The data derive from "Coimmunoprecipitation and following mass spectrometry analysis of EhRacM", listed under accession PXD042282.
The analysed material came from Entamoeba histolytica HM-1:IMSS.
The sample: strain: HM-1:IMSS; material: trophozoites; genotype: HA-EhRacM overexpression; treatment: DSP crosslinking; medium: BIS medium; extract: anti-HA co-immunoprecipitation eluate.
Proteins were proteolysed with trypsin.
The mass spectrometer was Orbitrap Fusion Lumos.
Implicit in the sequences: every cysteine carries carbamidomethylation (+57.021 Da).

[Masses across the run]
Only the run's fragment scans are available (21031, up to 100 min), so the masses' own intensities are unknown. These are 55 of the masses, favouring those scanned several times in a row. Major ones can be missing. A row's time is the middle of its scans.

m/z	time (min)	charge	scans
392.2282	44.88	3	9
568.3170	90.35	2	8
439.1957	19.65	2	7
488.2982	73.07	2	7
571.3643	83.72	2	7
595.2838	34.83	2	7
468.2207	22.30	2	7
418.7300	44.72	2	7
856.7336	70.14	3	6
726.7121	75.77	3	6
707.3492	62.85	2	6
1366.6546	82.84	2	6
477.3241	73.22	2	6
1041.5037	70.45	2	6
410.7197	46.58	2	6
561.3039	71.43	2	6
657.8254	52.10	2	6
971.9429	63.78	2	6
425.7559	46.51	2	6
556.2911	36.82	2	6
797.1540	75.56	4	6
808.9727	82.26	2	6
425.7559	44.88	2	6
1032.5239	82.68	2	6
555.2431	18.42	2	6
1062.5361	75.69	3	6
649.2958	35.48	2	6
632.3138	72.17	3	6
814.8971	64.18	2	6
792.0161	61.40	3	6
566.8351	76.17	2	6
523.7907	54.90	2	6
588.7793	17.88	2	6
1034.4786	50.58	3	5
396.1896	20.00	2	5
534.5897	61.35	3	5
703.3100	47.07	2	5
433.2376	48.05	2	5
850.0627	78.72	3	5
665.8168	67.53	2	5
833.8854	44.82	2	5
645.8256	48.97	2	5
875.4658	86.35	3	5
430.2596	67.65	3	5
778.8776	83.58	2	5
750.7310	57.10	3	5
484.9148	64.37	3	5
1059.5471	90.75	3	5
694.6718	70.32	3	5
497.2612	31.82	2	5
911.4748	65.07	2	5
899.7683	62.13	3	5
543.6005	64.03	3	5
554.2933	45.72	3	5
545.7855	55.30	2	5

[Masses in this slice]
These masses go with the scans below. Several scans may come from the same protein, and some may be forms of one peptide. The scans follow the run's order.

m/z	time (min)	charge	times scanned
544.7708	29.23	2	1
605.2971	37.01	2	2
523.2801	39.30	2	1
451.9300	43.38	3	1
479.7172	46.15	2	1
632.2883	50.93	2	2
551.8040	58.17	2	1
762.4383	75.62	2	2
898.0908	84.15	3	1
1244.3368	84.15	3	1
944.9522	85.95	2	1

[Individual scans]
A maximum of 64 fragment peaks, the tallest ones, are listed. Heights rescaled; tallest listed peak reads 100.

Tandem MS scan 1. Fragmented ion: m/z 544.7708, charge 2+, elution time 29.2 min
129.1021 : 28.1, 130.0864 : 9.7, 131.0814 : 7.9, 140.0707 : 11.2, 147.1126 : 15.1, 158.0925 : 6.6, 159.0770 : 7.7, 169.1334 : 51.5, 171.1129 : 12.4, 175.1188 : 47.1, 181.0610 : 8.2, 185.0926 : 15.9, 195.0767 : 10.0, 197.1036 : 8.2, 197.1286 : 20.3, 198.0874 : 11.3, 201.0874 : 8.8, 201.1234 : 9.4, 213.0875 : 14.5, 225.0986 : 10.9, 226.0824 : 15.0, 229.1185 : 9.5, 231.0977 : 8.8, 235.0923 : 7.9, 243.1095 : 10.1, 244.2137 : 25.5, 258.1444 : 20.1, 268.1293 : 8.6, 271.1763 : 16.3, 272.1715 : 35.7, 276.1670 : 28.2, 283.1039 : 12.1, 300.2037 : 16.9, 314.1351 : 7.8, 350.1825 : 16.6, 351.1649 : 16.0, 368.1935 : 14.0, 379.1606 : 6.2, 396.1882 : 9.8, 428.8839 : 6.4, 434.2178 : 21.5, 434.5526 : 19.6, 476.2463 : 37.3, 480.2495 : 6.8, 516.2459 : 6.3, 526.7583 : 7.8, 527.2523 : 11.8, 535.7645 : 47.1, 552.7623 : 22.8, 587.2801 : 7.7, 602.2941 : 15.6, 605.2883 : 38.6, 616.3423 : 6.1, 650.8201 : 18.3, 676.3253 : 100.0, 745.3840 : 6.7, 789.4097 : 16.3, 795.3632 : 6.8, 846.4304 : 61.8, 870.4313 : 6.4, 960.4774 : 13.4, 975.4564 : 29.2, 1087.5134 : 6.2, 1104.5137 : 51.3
Assignment: QNGLAEAETR
Estimated confidence: very strong
Other candidates: none
From: BAR/SH3 domain containing protein (EHI_091530, C4M9E1)
Assigned peaks: 175.1188 is y1+, 276.1670 is y2+, 476.2463 is y4+, 605.2883 is y5+, 676.3253 is y6+, 789.4097 is y7+, 846.4304 is y8+, 960.4774 is y9+, 243.1095 is b2+, 158.0925 is y1-NH3+, 587.2801 is y5-H2O+, 225.0986 is b2-H2O+, 226.0824 is b2-NH3+, 283.1039 is b3-NH3+, 396.1882 is b4-NH3+, 795.3632 is b8-H2O+, 535.7645 is p-H2O++, 171.1129 is internal-GL, 201.0874 is internal-AE, 213.0875 is internal-ET-H2O, 231.0977 is internal-ET

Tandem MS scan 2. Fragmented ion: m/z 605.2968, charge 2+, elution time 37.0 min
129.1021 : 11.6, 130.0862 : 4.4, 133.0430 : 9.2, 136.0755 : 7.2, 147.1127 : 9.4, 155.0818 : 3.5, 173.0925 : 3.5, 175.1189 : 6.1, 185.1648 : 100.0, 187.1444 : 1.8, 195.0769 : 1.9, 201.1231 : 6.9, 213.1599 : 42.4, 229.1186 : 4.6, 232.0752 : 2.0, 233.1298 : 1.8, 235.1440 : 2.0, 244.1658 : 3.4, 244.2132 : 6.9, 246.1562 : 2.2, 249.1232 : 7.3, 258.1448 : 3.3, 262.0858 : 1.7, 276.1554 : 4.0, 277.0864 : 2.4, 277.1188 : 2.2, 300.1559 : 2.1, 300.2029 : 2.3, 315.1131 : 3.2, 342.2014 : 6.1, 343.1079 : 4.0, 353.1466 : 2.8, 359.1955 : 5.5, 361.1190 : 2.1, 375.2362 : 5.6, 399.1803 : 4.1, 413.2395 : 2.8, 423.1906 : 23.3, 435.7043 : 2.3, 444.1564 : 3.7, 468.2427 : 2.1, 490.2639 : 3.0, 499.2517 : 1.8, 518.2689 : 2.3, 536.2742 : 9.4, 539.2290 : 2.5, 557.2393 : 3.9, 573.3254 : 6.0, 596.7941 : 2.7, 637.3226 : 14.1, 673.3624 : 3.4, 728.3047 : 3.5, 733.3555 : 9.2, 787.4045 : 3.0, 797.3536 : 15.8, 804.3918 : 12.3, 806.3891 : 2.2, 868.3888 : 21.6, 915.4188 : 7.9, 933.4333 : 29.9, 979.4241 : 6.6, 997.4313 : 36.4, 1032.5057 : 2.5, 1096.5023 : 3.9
Assignment: LVEACTIM(ox)EK
Estimated confidence: very strong
Other candidates: none
From: BAR/SH3 domain containing protein (EHI_091530, C4M9E1)
Assigned peaks: 147.1127 is y1+, 276.1554 is y2+, 423.1906 is y3+, 536.2742 is y4+, 637.3226 is y5+, 797.3536 is y6+, 399.1803 is y6++, 868.3888 is y7+, 997.4313 is y8+, 1096.5023 is y9+, 213.1599 is b2+, 342.2014 is b3+, 413.2395 is b4+, 787.4045 is b7+, 129.1021 is y1-H2O+, 130.0862 is y1-NH3+, 258.1448 is y2-H2O+, 359.1955 is y3-CH4SO+, 518.2689 is y4-H2O+, 573.3254 is y5-CH4SO+, 733.3555 is y6-CH4SO+, 804.3918 is y7-CH4SO+, 933.4333 is y8-CH4SO+, 979.4241 is y8-H2O+, 1032.5057 is y9-CH4SO+, 185.1648 is a2+, 201.1231 is internal-VE-CO, 229.1186 is internal-VE, 232.0752 is internal-AC, 262.0858 is internal-CT, 277.0864 is internal-M(ox)E, 300.1559 is internal-VEA, 343.1079 is internal-EAC-H2O, 361.1190 is internal-EAC, 133.0430 is immonium C(cam)

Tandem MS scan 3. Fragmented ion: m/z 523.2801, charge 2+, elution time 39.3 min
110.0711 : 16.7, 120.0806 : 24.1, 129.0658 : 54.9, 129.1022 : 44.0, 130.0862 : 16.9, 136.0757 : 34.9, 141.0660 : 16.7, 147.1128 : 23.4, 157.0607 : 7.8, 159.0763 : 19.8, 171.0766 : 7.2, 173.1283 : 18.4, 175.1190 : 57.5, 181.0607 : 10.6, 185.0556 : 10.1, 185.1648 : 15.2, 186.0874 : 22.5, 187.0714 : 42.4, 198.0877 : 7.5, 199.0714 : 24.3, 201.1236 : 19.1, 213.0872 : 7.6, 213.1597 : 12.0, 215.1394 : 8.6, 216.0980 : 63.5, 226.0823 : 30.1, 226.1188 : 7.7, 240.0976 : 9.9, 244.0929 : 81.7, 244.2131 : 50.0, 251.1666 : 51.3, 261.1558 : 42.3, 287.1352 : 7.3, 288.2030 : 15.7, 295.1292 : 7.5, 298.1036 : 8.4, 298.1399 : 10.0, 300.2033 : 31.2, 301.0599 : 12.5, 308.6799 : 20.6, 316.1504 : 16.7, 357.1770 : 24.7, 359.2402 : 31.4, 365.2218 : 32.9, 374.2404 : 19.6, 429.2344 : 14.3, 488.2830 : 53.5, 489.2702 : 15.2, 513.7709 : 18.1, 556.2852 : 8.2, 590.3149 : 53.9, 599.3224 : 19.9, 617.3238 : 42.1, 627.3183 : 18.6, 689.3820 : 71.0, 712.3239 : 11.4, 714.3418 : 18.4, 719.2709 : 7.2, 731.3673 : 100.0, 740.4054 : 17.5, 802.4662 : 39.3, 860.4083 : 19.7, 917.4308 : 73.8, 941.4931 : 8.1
Assignment: NEIVTDINK
Estimated confidence: very strong
Other candidates: none
From: BAR/SH3 domain containing protein (EHI_091530, C4M9E1)
Assigned peaks: 147.1128 is y1+, 261.1558 is y2+, 374.2404 is y3+, 489.2702 is y4+, 590.3149 is y5+, 689.3820 is y6+, 802.4662 is y7+, 244.0929 is b2+, 357.1770 is b3+, 129.1022 is y1-H2O+, 130.0862 is y1-NH3+, 226.0823 is b2-H2O+, 216.0980 is a2+, 298.1399 is internal-VTD-H2O, 316.1504 is internal-VTD, 429.2344 is internal-IVTD

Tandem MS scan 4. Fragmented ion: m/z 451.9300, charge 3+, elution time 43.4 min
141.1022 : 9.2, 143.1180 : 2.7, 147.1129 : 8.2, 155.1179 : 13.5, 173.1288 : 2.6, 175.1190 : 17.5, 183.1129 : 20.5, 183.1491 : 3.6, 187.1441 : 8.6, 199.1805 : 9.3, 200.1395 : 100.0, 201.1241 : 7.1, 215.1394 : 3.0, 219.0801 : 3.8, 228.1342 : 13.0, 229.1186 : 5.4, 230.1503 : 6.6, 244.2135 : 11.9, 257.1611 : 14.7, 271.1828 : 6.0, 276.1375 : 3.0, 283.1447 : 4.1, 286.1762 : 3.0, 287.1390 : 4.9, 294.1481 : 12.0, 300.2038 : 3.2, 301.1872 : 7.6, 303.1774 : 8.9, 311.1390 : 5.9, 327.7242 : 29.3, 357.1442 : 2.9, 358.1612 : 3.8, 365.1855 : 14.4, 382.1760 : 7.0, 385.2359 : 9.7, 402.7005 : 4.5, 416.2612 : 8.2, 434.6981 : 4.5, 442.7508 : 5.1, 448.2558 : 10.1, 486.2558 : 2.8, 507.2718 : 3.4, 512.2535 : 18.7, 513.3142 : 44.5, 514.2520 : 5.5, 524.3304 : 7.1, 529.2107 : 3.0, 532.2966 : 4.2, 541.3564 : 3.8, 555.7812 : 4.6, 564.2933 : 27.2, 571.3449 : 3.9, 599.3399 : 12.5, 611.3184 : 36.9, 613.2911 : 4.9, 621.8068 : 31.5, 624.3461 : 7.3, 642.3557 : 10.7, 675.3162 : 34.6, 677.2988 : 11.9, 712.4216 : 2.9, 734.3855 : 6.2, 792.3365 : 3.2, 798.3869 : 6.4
Assignment: IKEEVIEPIQR
Estimated confidence: very strong
Other candidates: none
From: BAR/SH3 domain containing protein (EHI_091530, C4M9E1)
Assigned peaks: 175.1190 is y1+, 303.1774 is y2+, 416.2612 is y3+, 513.3142 is y4+, 257.1611 is y4++, 642.3557 is y5+, 599.3399 is b5+, 712.4216 is b6+, 624.3461 is y5-H2O+, 571.3449 is a5+

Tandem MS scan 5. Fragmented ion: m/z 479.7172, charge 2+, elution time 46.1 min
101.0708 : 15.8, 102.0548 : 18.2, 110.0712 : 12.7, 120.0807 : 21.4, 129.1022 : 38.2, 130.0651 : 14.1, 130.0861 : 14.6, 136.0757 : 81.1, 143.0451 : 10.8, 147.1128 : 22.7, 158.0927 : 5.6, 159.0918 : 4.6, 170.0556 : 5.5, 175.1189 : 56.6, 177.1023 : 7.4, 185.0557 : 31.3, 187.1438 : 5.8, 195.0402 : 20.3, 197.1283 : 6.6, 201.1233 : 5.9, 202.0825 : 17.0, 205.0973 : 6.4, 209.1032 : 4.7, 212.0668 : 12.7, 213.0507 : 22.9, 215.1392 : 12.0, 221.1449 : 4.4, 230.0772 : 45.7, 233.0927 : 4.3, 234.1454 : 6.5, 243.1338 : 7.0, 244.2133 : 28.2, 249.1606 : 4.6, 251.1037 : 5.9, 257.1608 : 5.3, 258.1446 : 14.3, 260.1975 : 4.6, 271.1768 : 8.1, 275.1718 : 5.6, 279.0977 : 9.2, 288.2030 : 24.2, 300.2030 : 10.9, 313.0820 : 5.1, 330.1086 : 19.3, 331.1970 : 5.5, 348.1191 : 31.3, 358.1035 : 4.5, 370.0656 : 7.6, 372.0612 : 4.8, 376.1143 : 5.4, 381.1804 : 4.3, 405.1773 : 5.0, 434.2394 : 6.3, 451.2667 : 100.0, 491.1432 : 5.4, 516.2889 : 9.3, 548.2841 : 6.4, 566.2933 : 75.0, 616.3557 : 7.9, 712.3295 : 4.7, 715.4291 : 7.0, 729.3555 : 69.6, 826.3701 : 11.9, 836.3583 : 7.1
Assignment: DNYDYLR
Estimated confidence: very strong
Other candidates: none
From: BAR/SH3 domain containing protein (EHI_091530, C4M9E1)
Assigned peaks: 175.1189 is y1+, 288.2030 is y2+, 451.2667 is y3+, 566.2933 is y4+, 729.3555 is y5+, 230.0772 is b2+, 158.0927 is y1-NH3+, 271.1768 is y2-NH3+, 434.2394 is y3-NH3+, 548.2841 is y4-H2O+, 712.3295 is y5-NH3+, 826.3701 is y6-NH3+, 212.0668 is b2-H2O+, 213.0507 is b2-NH3+, 376.1143 is b3-NH3+, 491.1432 is b4-NH3+, 202.0825 is a2+, 251.1037 is internal-YD-CO, 279.0977 is internal-YD, 136.0757 is immonium Y

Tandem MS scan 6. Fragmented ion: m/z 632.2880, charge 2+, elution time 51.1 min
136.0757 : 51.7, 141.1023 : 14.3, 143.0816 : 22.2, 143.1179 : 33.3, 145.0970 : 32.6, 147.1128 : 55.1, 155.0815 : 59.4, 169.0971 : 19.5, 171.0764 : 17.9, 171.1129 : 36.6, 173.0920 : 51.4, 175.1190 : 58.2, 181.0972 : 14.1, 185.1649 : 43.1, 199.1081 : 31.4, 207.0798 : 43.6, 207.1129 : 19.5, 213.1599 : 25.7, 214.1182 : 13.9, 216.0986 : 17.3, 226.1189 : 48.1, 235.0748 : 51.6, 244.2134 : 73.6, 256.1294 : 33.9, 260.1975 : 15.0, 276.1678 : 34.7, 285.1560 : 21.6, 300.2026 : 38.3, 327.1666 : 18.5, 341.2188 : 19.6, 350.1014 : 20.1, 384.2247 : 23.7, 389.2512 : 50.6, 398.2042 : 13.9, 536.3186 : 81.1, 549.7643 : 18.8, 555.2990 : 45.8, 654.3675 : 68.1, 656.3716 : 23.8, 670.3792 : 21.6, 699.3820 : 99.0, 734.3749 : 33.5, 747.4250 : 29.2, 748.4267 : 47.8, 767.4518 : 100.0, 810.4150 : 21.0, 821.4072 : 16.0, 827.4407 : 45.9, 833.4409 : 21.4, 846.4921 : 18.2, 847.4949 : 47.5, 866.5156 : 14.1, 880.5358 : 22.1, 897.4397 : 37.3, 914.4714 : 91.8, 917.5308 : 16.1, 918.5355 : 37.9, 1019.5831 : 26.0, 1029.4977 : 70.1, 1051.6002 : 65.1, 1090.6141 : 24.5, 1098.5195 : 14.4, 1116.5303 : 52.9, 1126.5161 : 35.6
Assignment: M(ox)SDSQYFLTR
Estimated confidence: very strong
Other candidates: none
From: G domain-containing protein (EHI_011270, C4M7D6)
Assigned peaks: 175.1190 is y1+, 276.1678 is y2+, 389.2512 is y3+, 536.3186 is y4+, 699.3820 is y5+, 827.4407 is y6+, 914.4714 is y7+, 1029.4977 is y8+, 1116.5303 is y9+, 235.0748 is b2+, 350.1014 is b3+, 810.4150 is y6-NH3+, 897.4397 is y7-NH3+, 1098.5195 is y9-H2O+, 549.7643 is y9-H2O++, 171.0764 is b2-CH4SO+, 207.0798 is a2+, 136.0757 is immonium Y

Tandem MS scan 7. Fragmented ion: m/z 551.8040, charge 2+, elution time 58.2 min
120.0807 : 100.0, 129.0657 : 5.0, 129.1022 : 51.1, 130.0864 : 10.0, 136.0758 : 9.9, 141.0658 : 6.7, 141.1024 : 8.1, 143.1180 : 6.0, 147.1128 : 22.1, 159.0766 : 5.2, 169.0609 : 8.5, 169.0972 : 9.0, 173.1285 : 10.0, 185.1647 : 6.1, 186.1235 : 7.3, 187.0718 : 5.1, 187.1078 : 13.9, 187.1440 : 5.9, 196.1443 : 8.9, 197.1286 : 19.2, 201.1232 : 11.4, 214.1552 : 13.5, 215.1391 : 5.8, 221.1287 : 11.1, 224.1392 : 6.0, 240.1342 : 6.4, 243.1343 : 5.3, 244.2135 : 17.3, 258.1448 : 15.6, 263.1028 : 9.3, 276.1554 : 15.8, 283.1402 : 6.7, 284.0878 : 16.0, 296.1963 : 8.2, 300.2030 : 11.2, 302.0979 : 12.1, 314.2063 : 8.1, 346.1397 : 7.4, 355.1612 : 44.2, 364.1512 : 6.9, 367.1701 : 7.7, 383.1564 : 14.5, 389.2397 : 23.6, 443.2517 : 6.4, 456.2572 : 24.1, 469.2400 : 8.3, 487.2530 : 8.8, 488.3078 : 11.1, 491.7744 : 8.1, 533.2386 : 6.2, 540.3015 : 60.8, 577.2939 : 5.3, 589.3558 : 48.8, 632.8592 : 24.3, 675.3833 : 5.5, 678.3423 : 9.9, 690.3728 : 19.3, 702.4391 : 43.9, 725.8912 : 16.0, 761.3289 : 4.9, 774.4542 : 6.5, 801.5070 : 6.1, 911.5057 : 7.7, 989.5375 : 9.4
Assignment: EGDVITVLEK
Estimated confidence: very strong
Other candidates: none
From: BAR/SH3 domain containing protein (EHI_091530, C4M9E1)
Assigned peaks: 147.1128 is y1+, 276.1554 is y2+, 389.2397 is y3+, 488.3078 is y4+, 589.3558 is y5+, 702.4391 is y6+, 801.5070 is y7+, 187.0718 is b2+, 302.0979 is b3+, 129.1022 is y1-H2O+, 130.0864 is y1-NH3+, 258.1448 is y2-H2O+, 169.0609 is b2-H2O+, 284.0878 is b3-H2O+, 383.1564 is b4-H2O+, 159.0766 is a2+, 296.1963 is internal-VIT-H2O, 314.2063 is internal-VIT, 443.2517 is internal-TVLE

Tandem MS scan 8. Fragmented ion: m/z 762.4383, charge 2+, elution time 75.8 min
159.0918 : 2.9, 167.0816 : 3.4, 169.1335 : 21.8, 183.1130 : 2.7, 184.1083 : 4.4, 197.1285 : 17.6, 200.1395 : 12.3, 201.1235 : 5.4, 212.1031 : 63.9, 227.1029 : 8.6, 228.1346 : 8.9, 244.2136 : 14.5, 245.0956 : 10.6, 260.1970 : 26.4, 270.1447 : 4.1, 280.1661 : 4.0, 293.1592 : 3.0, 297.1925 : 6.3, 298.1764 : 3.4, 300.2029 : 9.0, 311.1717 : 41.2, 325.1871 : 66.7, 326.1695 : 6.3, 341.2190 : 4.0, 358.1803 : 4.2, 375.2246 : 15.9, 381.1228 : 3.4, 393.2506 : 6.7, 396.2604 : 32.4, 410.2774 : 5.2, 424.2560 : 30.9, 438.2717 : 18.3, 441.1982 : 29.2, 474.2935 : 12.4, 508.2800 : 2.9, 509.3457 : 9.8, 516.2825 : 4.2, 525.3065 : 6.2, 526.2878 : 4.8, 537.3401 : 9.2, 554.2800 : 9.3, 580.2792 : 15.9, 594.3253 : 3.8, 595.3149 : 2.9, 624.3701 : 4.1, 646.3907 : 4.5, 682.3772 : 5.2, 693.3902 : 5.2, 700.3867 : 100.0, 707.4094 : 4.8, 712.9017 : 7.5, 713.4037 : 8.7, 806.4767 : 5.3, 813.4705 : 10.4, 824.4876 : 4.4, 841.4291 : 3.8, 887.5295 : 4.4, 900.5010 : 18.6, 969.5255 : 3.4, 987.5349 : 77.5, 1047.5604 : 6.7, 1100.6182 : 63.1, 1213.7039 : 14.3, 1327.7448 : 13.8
Assignment: VPNIISSIPEVDLK
Estimated confidence: very strong
Other candidates: none
From: BAR/SH3 domain containing protein (EHI_091530, C4M9E1)
Assigned peaks: 260.1970 is y2+, 375.2246 is y3+, 474.2935 is y4+, 700.3867 is y6+, 813.4705 is y7+, 900.5010 is y8+, 987.5349 is y9+, 1100.6182 is y10+, 1213.7039 is y11+, 1327.7448 is y12+, 712.9017 is y13++, 197.1285 is b2+, 311.1717 is b3+, 424.2560 is b4+, 537.3401 is b5+, 624.3701 is b6+, 824.4876 is b8+, 682.3772 is y6-H2O+, 969.5255 is y9-H2O+, 293.1592 is b3-H2O+, 693.3902 is b7-H2O+, 806.4767 is b8-H2O+, 169.1335 is a2+, 396.2604 is a4+, 509.3457 is a5+, 183.1130 is internal-IS-H2O, 184.1083 is internal-PN-CO, 200.1395 is internal-NI-CO, 201.1235 is internal-IS, 212.1031 is internal-PN, 227.1029 is internal-PE, 228.1346 is internal-NI, 280.1661 is internal-SIP-H2O, 298.1764 is internal-SIP, 325.1871 is internal-PNI, 326.1695 is internal-PEV, 341.2190 is internal-NII, 438.2717 is internal-PNII, 441.1982 is internal-PEVD, 525.3065 is internal-PNIIS, 554.2800 is internal-PEVDL, 713.4037 is y13++ isotope

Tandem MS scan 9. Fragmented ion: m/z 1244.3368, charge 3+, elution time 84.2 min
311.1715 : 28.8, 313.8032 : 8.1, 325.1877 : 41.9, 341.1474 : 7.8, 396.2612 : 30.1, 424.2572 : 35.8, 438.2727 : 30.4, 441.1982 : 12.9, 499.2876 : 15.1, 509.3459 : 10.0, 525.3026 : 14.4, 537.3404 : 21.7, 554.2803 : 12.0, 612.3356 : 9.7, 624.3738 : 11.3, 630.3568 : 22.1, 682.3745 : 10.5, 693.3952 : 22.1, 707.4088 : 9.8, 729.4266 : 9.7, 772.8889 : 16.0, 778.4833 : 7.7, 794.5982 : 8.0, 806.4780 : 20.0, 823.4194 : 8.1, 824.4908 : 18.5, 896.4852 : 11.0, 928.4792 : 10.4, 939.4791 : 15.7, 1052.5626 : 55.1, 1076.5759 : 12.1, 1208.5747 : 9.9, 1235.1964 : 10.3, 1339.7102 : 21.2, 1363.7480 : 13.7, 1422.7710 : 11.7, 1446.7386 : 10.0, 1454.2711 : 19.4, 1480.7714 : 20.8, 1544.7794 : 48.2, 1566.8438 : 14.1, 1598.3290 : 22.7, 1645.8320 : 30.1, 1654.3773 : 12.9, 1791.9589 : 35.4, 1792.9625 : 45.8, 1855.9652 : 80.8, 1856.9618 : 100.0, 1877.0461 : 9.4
Against scan 8, the neutral mass is about 2207.13 Da heavier. Shared peaks include that scan's b3+, b4+, b5+, b6+ and b8+.
Assignment: VPNIISSIPEVDLKQEIPITPNEQSM(ox)IVLENVR
Estimated confidence: strong
Other candidates: none
From: BAR/SH3 domain containing protein (EHI_091530, C4M9E1)
Assigned peaks: 630.3568 is y5+, 729.4266 is y6+, 1076.5759 is y9+, 1544.7794 is y13+, 772.8889 is y13++, 1645.8320 is y14+, 823.4194 is y14++, 1855.9652 is y16+, 928.4792 is y16++, 1454.2711 is y25++, 1654.3773 is y29++, 311.1715 is b3+, 424.2572 is b4+, 537.3404 is b5+, 624.3738 is b6+, 824.4908 is b8+, 1480.7714 is y13-CH4SO+, 1791.9589 is y16-CH4SO+, 896.4852 is y16-CH4SO++, 693.3952 is b7-H2O+, 806.4780 is b8-H2O+, 396.2612 is a4+, 509.3459 is a5+, 325.1877 is internal-PNI, 341.1474 is internal-PNE, 438.2727 is internal-PNII, 441.1982 is internal-PEVD, 499.2876 is internal-LKQE, 525.3026 is internal-PNIIS, 554.2803 is internal-PEVDL, 612.3356 is internal-PNIISS, 682.3745 is internal-PEVDLK, 1792.9625 is y16-CH4SO+ isotope, 1856.9618 is y16+ isotope

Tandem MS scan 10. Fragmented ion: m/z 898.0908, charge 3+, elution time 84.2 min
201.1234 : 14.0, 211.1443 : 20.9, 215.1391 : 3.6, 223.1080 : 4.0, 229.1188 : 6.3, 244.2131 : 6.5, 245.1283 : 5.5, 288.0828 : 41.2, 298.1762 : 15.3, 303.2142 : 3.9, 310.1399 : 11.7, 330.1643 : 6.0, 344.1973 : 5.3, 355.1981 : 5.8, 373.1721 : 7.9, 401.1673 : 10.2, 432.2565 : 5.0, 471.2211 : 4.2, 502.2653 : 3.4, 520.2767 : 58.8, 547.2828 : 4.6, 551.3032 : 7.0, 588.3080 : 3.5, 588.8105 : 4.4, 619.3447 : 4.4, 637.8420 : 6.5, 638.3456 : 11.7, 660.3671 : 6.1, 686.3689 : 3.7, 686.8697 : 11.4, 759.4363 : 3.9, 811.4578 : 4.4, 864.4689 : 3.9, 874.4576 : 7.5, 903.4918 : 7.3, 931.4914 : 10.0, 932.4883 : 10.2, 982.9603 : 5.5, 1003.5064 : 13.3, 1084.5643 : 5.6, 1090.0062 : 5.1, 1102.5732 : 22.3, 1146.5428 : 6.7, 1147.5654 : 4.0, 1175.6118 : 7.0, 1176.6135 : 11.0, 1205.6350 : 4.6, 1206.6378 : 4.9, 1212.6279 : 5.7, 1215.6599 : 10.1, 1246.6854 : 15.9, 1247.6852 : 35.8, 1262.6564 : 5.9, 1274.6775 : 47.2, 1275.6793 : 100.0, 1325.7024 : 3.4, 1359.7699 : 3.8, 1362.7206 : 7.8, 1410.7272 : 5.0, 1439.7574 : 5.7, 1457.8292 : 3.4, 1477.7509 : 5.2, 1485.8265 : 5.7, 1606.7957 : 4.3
Assignment: DGDIIDVNDEEDFIVEDVIDEKR
Estimated confidence: very strong
Other candidates: none
From: G domain-containing protein (EHI_011270, C4M7D6)
Assigned peaks: 303.2142 is y2+, 432.2565 is y3+, 547.2828 is y4+, 660.3671 is y5+, 759.4363 is y6+, 874.4576 is y7+, 1003.5064 is y8+, 1102.5732 is y9+, 1215.6599 is y10+, 1362.7206 is y11+, 1477.7509 is y12+, 1606.7957 is y13+, 982.9603 is y16++, 1090.0062 is y18++, 1146.5428 is y19++, 288.0828 is b3+, 401.1673 is b4+, 1084.5643 is y9-H2O+, 373.1721 is a4+

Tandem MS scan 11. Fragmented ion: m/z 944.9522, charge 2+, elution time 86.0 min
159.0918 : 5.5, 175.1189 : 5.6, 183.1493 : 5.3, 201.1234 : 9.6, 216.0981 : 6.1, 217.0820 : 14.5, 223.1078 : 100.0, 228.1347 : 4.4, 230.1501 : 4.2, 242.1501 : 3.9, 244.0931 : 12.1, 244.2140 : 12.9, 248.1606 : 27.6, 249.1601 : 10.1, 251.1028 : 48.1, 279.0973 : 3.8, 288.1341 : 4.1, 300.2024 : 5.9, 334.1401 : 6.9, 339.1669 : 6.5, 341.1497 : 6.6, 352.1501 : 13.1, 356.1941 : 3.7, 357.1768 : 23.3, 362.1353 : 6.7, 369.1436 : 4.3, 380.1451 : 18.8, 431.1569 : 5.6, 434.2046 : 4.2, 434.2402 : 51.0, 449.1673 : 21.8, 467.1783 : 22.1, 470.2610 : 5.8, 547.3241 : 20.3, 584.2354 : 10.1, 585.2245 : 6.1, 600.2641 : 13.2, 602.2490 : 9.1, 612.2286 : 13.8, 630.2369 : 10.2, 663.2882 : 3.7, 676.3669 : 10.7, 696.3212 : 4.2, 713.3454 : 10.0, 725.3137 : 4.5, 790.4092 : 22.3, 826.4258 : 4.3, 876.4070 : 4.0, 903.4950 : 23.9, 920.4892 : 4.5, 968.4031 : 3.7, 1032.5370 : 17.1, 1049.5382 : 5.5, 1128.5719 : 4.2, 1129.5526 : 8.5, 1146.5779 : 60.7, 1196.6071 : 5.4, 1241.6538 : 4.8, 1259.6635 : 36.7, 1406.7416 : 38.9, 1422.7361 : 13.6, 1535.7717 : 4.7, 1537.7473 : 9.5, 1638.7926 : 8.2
Assignment: SYTDYINELNEIWTK
Estimated confidence: very strong
Other candidates: none
From: BAR/SH3 domain containing protein (EHI_091530, C4M9E1)
Assigned peaks: 248.1606 is y2+, 434.2402 is y3+, 547.3241 is y4+, 676.3669 is y5+, 790.4092 is y6+, 903.4950 is y7+, 1032.5370 is y8+, 1146.5779 is y9+, 1259.6635 is y10+, 1422.7361 is y11+, 1537.7473 is y12+, 1638.7926 is y13+, 251.1028 is b2+, 352.1501 is b3+, 467.1783 is b4+, 630.2369 is b5+, 230.1501 is y2-H2O+, 1128.5719 is y9-H2O+, 1129.5526 is y9-NH3+, 1241.6538 is y10-H2O+, 334.1401 is b3-H2O+, 449.1673 is b4-H2O+, 612.2286 is b5-H2O+, 725.3137 is b6-H2O+, 968.4031 is b8-H2O+, 223.1078 is a2+, 602.2490 is a5+, 216.0981 is internal-NE-CO, 217.0820 is internal-TD, 228.1347 is internal-IN, 244.0931 is internal-NE, 279.0973 is internal-DY, 288.1341 is internal-WT, 339.1669 is internal-INE-H2O, 357.1768 is internal-INE, 362.1353 is internal-YTD-H2O, 380.1451 is internal-YTD, 470.2610 is internal-INEL, 159.0918 is immonium W

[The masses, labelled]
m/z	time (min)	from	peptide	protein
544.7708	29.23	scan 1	QNGLAEAETR	BAR/SH3 domain containing protein (C4M9E1)
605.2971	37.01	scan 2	LVEACTIM(ox)EK	BAR/SH3 domain containing protein (C4M9E1)
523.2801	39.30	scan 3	NEIVTDINK	BAR/SH3 domain containing protein (C4M9E1)
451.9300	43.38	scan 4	IKEEVIEPIQR	BAR/SH3 domain containing protein (C4M9E1)
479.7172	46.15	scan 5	DNYDYLR	BAR/SH3 domain containing protein (C4M9E1)
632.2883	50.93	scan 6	M(ox)SDSQYFLTR	G domain-containing protein (C4M7D6)
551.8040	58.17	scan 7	EGDVITVLEK	BAR/SH3 domain containing protein (C4M9E1)
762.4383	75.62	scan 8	VPNIISSIPEVDLK	BAR/SH3 domain containing protein (C4M9E1)
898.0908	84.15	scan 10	DGDIIDVNDEEDFIVEDVIDEKR	G domain-containing protein (C4M7D6)
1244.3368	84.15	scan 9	VPNIISSIPEVDLKQEIPITPNEQSM(ox)IVLENVR	BAR/SH3 domain containing protein (C4M9E1)
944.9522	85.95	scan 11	SYTDYINELNEIWTK	BAR/SH3 domain containing protein (C4M9E1)

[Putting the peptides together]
- Scans 1, 2, 3, 4, 5, 7, 8, 9 and 11: 9 peptides of BAR/SH3 domain containing protein (EHI_091530, C4M9E1). These scans cover residues 98-118, 148-157, 163-178, 197-244 and 303-312 of its 334 residues.
- Scans 6 and 10: 2 peptides of G domain-containing protein (EHI_011270, C4M7D6). These scans cover residues 37-69 of its 805 residues.